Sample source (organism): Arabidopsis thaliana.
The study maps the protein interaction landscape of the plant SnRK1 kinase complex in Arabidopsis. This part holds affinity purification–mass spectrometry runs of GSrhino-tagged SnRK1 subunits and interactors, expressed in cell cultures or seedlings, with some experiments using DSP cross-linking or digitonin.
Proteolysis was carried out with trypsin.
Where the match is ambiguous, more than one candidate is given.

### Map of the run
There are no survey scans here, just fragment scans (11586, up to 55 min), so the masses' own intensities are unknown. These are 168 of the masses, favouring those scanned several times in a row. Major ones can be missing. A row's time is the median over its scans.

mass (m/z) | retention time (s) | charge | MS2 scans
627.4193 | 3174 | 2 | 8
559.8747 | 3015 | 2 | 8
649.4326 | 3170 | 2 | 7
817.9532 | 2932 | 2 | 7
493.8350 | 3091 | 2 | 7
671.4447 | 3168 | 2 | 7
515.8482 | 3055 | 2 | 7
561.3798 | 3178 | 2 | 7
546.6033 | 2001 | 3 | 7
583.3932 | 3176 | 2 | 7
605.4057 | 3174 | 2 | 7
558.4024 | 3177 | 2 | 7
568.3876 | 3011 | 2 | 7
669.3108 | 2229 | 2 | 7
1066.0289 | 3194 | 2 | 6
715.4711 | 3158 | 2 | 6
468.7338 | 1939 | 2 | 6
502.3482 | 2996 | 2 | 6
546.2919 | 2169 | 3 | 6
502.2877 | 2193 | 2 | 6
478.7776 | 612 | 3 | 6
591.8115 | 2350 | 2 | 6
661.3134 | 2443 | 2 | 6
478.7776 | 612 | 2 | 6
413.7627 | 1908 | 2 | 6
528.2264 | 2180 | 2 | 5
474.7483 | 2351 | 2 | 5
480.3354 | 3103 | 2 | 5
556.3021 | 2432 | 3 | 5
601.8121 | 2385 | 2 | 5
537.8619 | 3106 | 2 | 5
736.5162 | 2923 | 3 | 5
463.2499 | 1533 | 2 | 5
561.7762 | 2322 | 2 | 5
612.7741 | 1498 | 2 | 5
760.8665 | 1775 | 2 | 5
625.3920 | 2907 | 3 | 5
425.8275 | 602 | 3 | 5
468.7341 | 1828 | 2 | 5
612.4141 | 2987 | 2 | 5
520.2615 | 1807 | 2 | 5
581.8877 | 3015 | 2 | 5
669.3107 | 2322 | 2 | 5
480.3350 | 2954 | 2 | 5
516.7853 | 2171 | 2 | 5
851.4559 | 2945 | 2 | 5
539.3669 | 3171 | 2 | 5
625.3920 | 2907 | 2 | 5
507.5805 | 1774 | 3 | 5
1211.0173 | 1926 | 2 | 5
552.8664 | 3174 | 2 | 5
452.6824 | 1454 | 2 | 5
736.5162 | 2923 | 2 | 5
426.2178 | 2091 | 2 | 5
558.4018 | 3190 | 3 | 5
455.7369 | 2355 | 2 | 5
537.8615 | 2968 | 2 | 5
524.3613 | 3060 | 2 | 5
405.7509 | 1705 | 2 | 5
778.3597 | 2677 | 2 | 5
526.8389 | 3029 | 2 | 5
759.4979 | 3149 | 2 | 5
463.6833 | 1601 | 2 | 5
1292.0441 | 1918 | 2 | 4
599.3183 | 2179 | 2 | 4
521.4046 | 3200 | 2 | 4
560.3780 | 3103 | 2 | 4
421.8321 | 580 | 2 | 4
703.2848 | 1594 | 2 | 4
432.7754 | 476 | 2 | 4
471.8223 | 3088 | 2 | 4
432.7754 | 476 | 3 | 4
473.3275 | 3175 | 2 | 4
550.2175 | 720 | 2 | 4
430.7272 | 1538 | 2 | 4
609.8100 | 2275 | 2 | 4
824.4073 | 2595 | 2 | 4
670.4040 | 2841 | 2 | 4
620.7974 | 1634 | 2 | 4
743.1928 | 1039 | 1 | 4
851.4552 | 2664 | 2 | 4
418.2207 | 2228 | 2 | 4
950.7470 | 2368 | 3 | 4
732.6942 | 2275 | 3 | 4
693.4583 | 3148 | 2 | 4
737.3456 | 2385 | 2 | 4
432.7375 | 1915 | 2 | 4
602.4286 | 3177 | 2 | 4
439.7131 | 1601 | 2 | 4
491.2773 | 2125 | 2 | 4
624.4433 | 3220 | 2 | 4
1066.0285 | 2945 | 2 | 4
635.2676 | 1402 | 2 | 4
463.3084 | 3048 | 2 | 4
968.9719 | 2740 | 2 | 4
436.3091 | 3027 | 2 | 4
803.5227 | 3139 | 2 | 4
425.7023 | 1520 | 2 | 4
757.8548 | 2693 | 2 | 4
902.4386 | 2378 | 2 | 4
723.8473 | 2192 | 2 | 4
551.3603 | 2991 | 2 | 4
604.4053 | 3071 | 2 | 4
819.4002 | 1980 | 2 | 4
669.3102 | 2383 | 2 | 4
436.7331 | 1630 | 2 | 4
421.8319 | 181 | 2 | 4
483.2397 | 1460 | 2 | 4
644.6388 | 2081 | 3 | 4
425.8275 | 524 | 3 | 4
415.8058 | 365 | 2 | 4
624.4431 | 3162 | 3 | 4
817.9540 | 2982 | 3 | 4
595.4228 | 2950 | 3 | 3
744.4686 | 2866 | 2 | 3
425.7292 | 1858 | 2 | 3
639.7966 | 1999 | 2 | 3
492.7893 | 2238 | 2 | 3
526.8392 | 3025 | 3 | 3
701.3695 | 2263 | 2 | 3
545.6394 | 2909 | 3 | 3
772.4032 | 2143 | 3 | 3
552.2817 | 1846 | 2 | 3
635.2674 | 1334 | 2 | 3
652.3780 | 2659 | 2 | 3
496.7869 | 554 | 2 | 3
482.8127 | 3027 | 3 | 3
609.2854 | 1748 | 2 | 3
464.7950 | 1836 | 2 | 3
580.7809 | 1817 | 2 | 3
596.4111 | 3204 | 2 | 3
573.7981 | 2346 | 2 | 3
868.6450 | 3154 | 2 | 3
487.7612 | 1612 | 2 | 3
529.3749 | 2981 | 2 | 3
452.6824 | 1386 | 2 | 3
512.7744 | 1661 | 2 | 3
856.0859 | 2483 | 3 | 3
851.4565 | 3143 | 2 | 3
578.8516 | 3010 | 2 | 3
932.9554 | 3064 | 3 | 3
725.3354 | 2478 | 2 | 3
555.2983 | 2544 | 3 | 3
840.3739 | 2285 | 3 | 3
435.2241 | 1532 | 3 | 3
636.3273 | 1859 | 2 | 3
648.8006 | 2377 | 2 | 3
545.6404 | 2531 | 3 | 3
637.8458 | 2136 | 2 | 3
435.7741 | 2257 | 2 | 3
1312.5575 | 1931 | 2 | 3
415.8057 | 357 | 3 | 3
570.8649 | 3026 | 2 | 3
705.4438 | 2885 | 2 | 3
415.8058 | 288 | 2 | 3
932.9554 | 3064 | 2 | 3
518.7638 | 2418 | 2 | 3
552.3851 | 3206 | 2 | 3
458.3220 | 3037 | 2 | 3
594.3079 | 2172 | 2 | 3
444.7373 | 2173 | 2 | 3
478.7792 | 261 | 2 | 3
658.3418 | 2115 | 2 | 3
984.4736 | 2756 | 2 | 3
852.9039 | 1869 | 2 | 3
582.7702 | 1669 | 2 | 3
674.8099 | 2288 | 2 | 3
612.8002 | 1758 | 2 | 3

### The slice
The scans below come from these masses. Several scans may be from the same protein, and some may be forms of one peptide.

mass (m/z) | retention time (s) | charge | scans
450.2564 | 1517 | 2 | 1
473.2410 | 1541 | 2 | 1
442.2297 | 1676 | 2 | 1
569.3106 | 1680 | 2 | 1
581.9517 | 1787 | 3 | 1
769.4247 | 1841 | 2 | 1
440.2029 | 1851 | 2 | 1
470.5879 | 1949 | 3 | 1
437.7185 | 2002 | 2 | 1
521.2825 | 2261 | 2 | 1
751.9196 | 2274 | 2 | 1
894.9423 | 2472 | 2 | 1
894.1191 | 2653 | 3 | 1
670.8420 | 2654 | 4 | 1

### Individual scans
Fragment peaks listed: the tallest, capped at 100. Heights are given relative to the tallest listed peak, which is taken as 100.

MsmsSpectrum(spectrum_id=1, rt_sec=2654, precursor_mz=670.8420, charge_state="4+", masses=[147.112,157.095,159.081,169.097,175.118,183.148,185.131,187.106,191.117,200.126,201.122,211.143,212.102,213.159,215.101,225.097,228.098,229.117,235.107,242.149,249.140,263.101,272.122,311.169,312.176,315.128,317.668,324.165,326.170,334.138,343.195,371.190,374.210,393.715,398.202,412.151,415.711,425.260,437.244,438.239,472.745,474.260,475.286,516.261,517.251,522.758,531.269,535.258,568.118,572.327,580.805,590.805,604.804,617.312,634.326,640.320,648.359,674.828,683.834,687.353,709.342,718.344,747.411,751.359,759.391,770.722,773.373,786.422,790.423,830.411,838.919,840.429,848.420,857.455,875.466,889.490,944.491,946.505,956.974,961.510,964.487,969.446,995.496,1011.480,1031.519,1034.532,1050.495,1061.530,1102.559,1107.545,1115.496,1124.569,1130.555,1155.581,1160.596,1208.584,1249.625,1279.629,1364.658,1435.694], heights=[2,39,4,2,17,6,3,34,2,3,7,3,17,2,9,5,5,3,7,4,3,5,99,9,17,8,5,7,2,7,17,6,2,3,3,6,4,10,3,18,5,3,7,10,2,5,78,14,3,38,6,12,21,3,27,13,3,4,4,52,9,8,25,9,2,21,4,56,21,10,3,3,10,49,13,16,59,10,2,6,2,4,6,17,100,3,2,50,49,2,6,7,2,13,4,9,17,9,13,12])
Fragment annotation:
  1031.519 y9
  272.122 b3
  944.491 y8
  786.422 y6
  687.353 y5
  857.455 y7
  1102.559 y10
  157.095 b2
  572.327 y4
  187.106 int VS
  634.326 int PNVSHV
  770.722 y21+++
  312.176 y2
  343.195 a4
  1249.625 y11
  175.118 y1
  212.102 int PN
  535.258 int PNVSH
  1364.658 y12
  1155.581 y21++
  1435.694 y13
  425.260 y3
  516.261 y9++
  830.411 y15-NH3++
  751.359 b8-NH3
  709.342 y13-H2O++
  215.101 int VD
  311.169 int VPN
  718.344 y13++
  315.128 int QAD
  334.138 int ADF
  235.107 int DF-CO
  324.165 int VSH
  371.190 b4
  472.745 y8++
  263.101 int DF
  225.097 int SH
  242.149 int IQ
  773.373 y14-H2O++
  838.919 y15++
  393.715 y6++
  840.429 y7-NH3
  398.202 int PNVS
  956.974 y17++
  169.097 int VS-H2O
  213.159 int VI
Possible peptides:
* GVDVPNVSHVIQADFASSAVDFLHR: 0.99
Source protein: DEAD-box ATP-dependent RNA helicase 22 (RH22, Q944S1)

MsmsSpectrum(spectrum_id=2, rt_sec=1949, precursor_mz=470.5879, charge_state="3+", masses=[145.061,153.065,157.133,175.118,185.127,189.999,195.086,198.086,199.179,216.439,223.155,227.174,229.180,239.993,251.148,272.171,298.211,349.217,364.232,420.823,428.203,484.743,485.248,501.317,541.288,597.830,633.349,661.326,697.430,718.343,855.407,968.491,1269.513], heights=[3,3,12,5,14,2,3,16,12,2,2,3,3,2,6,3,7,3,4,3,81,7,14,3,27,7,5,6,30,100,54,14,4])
Fragment annotation:
  718.343 y6
  428.203 y7++
  855.407 y7
  541.288 y9++
  198.086 b3-H2O
  185.127 int AI
  968.491 y8
  199.179 int IL-CO
  157.133 int AI-CO
  597.830 y10++
  484.743 y8++
  298.211 int AIL
  251.148 int IH
  661.326 y5
  633.349 y11++
  175.118 y1
  364.232 int LIH
  227.174 int IL
  145.061 b2
  195.086 int HG
  223.155 int IH-CO
Possible peptides:
* GSAILIHGQEQTR: 0.99
Source protein: RNA helicase (AT9943_LOCUS11748, A0A5S9XEJ1)

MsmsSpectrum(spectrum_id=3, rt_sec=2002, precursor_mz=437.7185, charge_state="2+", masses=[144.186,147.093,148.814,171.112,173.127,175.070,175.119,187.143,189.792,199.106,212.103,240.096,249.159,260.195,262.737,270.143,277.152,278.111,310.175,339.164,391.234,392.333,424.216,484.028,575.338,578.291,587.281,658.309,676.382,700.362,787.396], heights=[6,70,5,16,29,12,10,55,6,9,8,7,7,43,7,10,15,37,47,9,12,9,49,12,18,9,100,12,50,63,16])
Fragment annotation:
  587.281 y4
  700.362 y5
  424.216 y3
  310.175 y2
  787.396 y6
  175.070 b2
  270.143 b3-H2O
Possible peptides:
* SSLYNYK: 0.99
Source protein: 60S ribosomal export protein NMD3 (AT9943_LOCUS6298, A0A7G2EB84)

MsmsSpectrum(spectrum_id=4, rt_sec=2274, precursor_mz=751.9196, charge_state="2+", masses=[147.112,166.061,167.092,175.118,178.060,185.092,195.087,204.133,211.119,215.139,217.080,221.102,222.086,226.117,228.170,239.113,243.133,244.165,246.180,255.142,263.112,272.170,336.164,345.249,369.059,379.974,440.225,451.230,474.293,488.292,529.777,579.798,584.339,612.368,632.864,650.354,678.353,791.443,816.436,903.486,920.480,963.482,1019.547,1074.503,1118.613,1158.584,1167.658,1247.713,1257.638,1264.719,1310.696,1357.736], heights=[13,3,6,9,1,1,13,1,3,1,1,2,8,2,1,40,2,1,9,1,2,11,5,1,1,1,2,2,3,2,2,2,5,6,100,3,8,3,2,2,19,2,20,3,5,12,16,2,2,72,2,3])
Fragment annotation:
  632.864 y11++
  1264.719 y11
  239.113 b2
  1167.658 y10
  147.112 y1
  1158.584 b10
  246.180 y2
  678.353 int PPQQNL
  584.339 y10++
  336.164 b3
  474.293 y4
  211.119 a2
  226.117 int PQ
  1257.638 b11
  451.230 int PPQQ
  243.133 int IE
  221.102 b2-H2O
  579.798 b10++
  228.170 y2-H2O
  215.139 int IE-CO
  345.249 y3
Possible peptides:
* THPPQQNLIEVVK: 0.99
Source protein: Sister-chromatid cohesion protein 3 (SCC3, O82265)

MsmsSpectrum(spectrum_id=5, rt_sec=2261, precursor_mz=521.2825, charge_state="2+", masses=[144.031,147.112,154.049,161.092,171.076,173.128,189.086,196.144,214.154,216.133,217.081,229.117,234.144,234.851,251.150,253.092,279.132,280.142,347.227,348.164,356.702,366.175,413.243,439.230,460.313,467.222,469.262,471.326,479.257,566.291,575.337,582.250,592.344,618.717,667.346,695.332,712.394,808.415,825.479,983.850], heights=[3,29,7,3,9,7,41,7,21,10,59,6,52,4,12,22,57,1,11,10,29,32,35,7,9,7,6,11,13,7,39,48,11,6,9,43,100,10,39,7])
Fragment annotation:
  712.394 y6
  217.081 b2
  234.144 y2
  582.250 b5
  695.332 b6
  189.086 a2
  825.479 y7
  575.337 y5
  413.243 y7++
  366.175 int LHD
  356.702 y6++
  147.112 y1
  253.092 int HD
  479.257 int LHDL
  251.150 int LH
  347.227 y3
  216.133 y2-H2O
  808.415 b7
  460.313 y4
  439.230 a4
  467.222 b4
  229.117 int DL
Possible peptides:
* SELHDLLSK: 0.99
Source protein: ADP-ribosylation factor-like protein 8a (ARL8A, Q8VY57) (or a close relative)

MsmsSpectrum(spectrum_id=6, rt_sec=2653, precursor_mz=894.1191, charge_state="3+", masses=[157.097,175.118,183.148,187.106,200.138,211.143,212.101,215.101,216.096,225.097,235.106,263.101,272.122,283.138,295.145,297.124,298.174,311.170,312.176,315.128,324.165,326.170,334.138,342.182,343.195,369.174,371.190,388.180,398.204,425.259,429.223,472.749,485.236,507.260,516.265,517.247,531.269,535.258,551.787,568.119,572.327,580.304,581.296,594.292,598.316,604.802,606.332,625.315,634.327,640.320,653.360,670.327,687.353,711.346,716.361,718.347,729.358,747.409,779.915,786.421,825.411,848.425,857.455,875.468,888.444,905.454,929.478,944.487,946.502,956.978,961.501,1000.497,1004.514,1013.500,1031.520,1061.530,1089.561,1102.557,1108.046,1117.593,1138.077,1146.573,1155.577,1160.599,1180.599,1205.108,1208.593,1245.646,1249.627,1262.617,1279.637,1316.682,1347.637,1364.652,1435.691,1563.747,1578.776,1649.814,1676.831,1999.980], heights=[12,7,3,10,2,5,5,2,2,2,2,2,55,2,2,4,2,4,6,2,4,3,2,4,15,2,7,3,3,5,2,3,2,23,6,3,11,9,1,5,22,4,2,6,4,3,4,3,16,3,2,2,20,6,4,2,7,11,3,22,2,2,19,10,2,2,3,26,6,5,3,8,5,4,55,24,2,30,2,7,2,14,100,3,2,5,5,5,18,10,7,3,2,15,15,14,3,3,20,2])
Same neutral mass as scan 1, at another charge and at about the same time. Recurring here: that scan's y9++, y10, y11, y12, y13, y13++, y17++ and y21++.
Fragment annotation:
  1155.577 y21++
  1031.520 y9
  272.122 b3
  1102.557 y10
  944.487 y8
  507.260 y9-H2O++
  572.327 y4
  786.421 y6
  687.353 y5
  1676.831 y15
  857.455 y7
  1249.627 y11
  634.327 int PNVSHV
  1364.652 y12
  343.195 a4
  1435.691 y13
  1146.573 y21-H2O++
  1563.747 y14
  157.097 b2
  187.106 int VS
  1262.617 y23++
  535.258 int PNVSH
  1000.497 y18++
  175.118 y1
  1117.593 b11
  371.190 b4
  312.176 y2
  516.265 y9++
  1245.646 b12
  1004.514 b10
  956.978 y17++
  1205.108 y22++
  212.101 int PN
  425.259 y3
  324.165 int VSH
  1013.500 y9-H2O
  311.170 int VPN
  716.361 b14++
  1578.776 b15
  625.315 y11++
  1316.682 b13
  398.204 int PNVS
  1649.814 b16
  472.749 y8++
  315.128 int QAD
  215.101 int VD
  225.097 int SH
  235.106 int DF-CO
  1347.637 y12-NH3
  1999.980 y18
  334.138 int ADF
  670.327 y5-NH3
  295.145 y2-NH3
  825.411 b16++
  888.444 y16++
  718.347 y13++
  263.101 int DF
  551.787 y10++
Possible peptides:
* GVDVPNVSHVIQADFASSAVDFLHR: 0.99
Source protein: DEAD-box ATP-dependent RNA helicase 22 (RH22, Q944S1)

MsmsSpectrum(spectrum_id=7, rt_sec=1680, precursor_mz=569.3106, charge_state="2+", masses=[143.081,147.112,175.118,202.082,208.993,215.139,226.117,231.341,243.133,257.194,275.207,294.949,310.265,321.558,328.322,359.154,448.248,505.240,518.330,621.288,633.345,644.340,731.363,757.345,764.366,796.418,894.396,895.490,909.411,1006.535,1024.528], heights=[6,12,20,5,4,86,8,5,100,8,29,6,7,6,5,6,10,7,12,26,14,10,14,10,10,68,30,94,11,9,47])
Fragment annotation:
  243.133 b2
  895.490 y7
  215.139 a2
  796.418 y6
  1024.528 y8
  275.207 y2
  731.363 b6-NH3
  147.112 y1
  518.330 y4
  448.248 y7++
  359.154 int DKD
Possible peptides:
* IEVYDKDKK: 0.99
Source protein: Probable nucleolar protein 5-1 (NOP5-1, O04658)

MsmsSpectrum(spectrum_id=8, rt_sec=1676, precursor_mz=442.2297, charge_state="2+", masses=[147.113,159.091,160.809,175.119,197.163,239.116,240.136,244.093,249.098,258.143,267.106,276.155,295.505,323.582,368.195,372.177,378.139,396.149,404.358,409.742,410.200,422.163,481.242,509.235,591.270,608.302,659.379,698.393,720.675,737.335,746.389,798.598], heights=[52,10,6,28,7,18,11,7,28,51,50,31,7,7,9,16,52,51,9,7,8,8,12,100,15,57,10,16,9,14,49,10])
Fragment annotation:
  509.235 b4
  608.302 b5
  147.113 y1
  378.139 b3-H2O
  396.149 b3
  258.143 y2-H2O
  267.106 b2
  746.389 y6
  276.155 y2
  249.098 b2-H2O
  239.116 a2
  372.177 int EEL
  737.335 b6
  481.242 a4
Possible peptides:
* HEELVEK: 0.99
Source protein: Pentatricopeptide repeat-containing protein At1g20300, mitochondrial (At1g20300, Q9LN22)

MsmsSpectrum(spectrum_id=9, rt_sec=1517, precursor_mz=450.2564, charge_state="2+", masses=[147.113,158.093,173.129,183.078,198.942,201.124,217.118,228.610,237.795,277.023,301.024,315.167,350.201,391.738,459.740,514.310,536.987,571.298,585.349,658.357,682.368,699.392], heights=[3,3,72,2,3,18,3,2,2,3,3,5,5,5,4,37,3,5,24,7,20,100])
Fragment annotation:
  699.392 y7
  173.129 a2
  514.310 y5
  585.349 y6
  682.368 y7-NH3
  201.124 b2
  315.167 b3
  350.201 y7++
  147.113 y1
Possible peptides:
* TVNAGGRPK: 0.95
Source protein: rRNA biogenesis protein RRP5 (RRP5, F4J8K6)

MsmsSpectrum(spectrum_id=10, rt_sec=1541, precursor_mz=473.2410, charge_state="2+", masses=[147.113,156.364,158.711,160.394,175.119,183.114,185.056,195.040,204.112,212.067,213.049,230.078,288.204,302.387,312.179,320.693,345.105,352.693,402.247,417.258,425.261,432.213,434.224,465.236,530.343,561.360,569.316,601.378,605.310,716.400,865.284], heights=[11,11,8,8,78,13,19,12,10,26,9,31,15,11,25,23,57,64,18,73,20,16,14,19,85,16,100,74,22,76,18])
Fragment annotation:
  530.343 y4
  716.400 y6
  601.378 y5
  417.258 y3
  345.105 b3
  230.078 b2
  212.067 b2-H2O
  147.113 y1
  213.049 b2-NH3
Possible peptides:
* DNDAINRK: 0.99
Source protein: Peroxisomal and mitochondrial division factor 2 (PMD2, Q9SHJ6)

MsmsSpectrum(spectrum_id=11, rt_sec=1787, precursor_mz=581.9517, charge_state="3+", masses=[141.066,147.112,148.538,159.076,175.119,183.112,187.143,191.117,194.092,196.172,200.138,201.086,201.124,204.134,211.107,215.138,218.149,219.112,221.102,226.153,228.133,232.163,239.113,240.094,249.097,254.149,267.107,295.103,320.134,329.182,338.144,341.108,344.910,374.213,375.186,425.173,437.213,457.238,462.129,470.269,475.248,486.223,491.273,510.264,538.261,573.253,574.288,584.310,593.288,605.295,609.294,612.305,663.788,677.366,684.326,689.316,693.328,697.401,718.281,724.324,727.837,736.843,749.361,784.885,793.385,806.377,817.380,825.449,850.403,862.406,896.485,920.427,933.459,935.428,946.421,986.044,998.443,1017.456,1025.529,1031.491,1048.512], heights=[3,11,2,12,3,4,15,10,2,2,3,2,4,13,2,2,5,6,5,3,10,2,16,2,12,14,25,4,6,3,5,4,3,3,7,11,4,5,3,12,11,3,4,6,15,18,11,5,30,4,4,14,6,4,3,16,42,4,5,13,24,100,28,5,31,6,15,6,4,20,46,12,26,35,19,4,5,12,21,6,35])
Fragment annotation:
  736.843 y13++
  693.328 y12++
  935.428 y8
  1048.512 y9
  793.385 y14++
  593.288 y10++
  749.361 y6
  267.107 int EH
  727.837 y13-H2O++
  239.113 int EH-CO
  187.143 int TI-CO
  254.149 b3-H2O
  612.305 y5
  249.097 int EH-H2O
  159.076 b2
  475.248 y4
  147.112 y1
  425.173 int SAEH
  375.186 y6++
  1031.491 y9-NH3
  320.134 int AEH-H2O
  457.238 y4-H2O
  218.149 y2
  338.144 int AEH
  201.124 y2-NH3
  437.213 int HLAD
  684.326 y12-H2O++
  329.182 y3-NH3
  141.066 b2-H2O
  200.138 y2-H2O
  201.086 int AE
  215.138 int TI
Possible peptides:
* GTISAEHLADHHEQAK: 0.99
Source protein: rRNA biogenesis protein RRP5 (RRP5, F4J8K6)

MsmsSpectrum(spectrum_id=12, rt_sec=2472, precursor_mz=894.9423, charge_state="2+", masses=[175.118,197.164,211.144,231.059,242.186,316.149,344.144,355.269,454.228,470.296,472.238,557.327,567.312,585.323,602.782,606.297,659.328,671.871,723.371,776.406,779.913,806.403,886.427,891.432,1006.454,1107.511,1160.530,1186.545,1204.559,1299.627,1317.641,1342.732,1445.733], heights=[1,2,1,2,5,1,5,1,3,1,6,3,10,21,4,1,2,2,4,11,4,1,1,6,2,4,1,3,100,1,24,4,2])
Fragment annotation:
  1204.559 y11
  1317.641 y12
  585.323 b5
  776.406 y7
  567.312 b5-H2O
  891.432 y8
  472.238 b4
  344.144 b3
  242.186 int LK
  779.913 y14++
  723.371 y13++
  602.782 y11++
  1107.511 y10
  1186.545 y11-H2O
  557.327 a5
  454.228 b4-H2O
  1006.454 y9
  659.328 y12++
  231.059 b2
  1445.733 y13
  606.297 y5
  355.269 int LKL
  886.427 parent-NH3++
  175.118 y1
  1299.627 y12-H2O
  470.296 int DLKL
  211.144 int LP
  316.149 a3
Possible peptides:
* DDLKLPTDDGLTAQMR: 0.99
Source protein: Eukaryotic translation initiation factor 5A-2 (ELF5A-2, Q93VP3)

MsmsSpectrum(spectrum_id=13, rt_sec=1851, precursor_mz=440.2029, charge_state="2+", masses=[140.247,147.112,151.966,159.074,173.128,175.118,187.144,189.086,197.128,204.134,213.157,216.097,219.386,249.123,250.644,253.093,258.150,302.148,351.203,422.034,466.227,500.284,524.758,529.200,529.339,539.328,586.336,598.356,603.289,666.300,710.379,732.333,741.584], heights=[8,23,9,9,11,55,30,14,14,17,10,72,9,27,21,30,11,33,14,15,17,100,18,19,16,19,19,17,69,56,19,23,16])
Fragment annotation:
  603.289 y5
  302.148 y5++
  249.123 a2
  732.333 y6
  147.112 y1
  529.200 b4
  204.134 y2
  466.227 y4
  351.203 y3
Possible peptides:
* FEHDFGK: 0.99
Source protein: non-specific serine/threonine protein kinase (AT9943_LOCUS18925, A0A7G2F6V9)

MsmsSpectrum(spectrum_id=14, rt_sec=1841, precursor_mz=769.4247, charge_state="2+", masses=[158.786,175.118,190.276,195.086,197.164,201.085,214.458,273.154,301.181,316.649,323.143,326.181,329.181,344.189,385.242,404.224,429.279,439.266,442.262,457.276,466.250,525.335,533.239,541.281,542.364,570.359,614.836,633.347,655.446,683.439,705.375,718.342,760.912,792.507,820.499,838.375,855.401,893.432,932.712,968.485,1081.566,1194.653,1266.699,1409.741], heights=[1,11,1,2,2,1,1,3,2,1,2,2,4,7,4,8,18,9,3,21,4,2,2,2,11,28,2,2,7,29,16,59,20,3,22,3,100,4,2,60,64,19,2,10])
Relative to scan 2, this peptide measures about 128.09 Da heavier. Shared peaks include scan 2's y1, y6, y7, y8 and y11++. Moved by the same mass: that scan's b2 to 273.154 (b3 here).
Fragment annotation:
  855.401 y7
  1081.566 y9
  968.485 y8
  718.342 y6
  683.439 b7
  570.359 b6
  820.499 b8
  457.276 b5
  760.912 parent-NH3++
  1194.653 y10
  429.279 a5
  705.375 y13++
  175.118 y1
  542.364 a6
  1409.741 y13
  439.266 b9++
  404.224 y3
  655.446 a7
  344.189 b4
  329.181 int GSAI
  385.242 int SAIL
  792.507 a8
  273.154 b3
  838.375 y7-NH3
  326.181 b4-H2O
  633.347 y11++
  323.143 int HGQ
  195.086 int HG
Possible peptides:
* KGSAILIHGQEQTR: 0.99
Source protein: RNA helicase (AT9943_LOCUS11748, A0A5S9XEJ1)

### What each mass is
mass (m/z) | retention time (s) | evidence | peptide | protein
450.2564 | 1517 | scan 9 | TVNAGGRPK | RRP5
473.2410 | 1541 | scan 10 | DNDAINRK | PMD2
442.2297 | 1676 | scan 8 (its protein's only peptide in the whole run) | HEELVEK | At1g20300 (rests on one peptide)
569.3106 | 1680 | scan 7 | IEVYDKDKK | NOP5-1
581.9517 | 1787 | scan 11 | GTISAEHLADHHEQAK | RRP5
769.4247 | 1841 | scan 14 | KGSAILIHGQEQTR | RNA helicase (A0A5S9XEJ1)
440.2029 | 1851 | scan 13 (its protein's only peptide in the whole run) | FEHDFGK | non-specific serine/threonine protein kinase (A0A7G2F6V9) (rests on one peptide)
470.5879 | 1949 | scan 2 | GSAILIHGQEQTR | RNA helicase (A0A5S9XEJ1)
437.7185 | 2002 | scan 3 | SSLYNYK | 60S ribosomal export protein NMD3 (A0A7G2EB84)
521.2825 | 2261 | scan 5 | SELHDLLSK | ARL8A (or a close relative)
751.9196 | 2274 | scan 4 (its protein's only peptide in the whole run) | THPPQQNLIEVVK | SCC3 (rests on one peptide)
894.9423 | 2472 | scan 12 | DDLKLPTDDGLTAQMR | ELF5A-2
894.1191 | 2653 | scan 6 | GVDVPNVSHVIQADFASSAVDFLHR | RH22
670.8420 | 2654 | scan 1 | GVDVPNVSHVIQADFASSAVDFLHR | RH22

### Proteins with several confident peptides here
- Scans 2 and 14: 2 peptides of RNA helicase (AT9943_LOCUS11748, A0A5S9XEJ1). These scans cover residues 457-470 of its 610 residues.
- Scans 9 and 11: 2 peptides of rRNA biogenesis protein RRP5 (RRP5, F4J8K6). These scans cover residues 688-703 and 1439-1447 of its 1920 residues.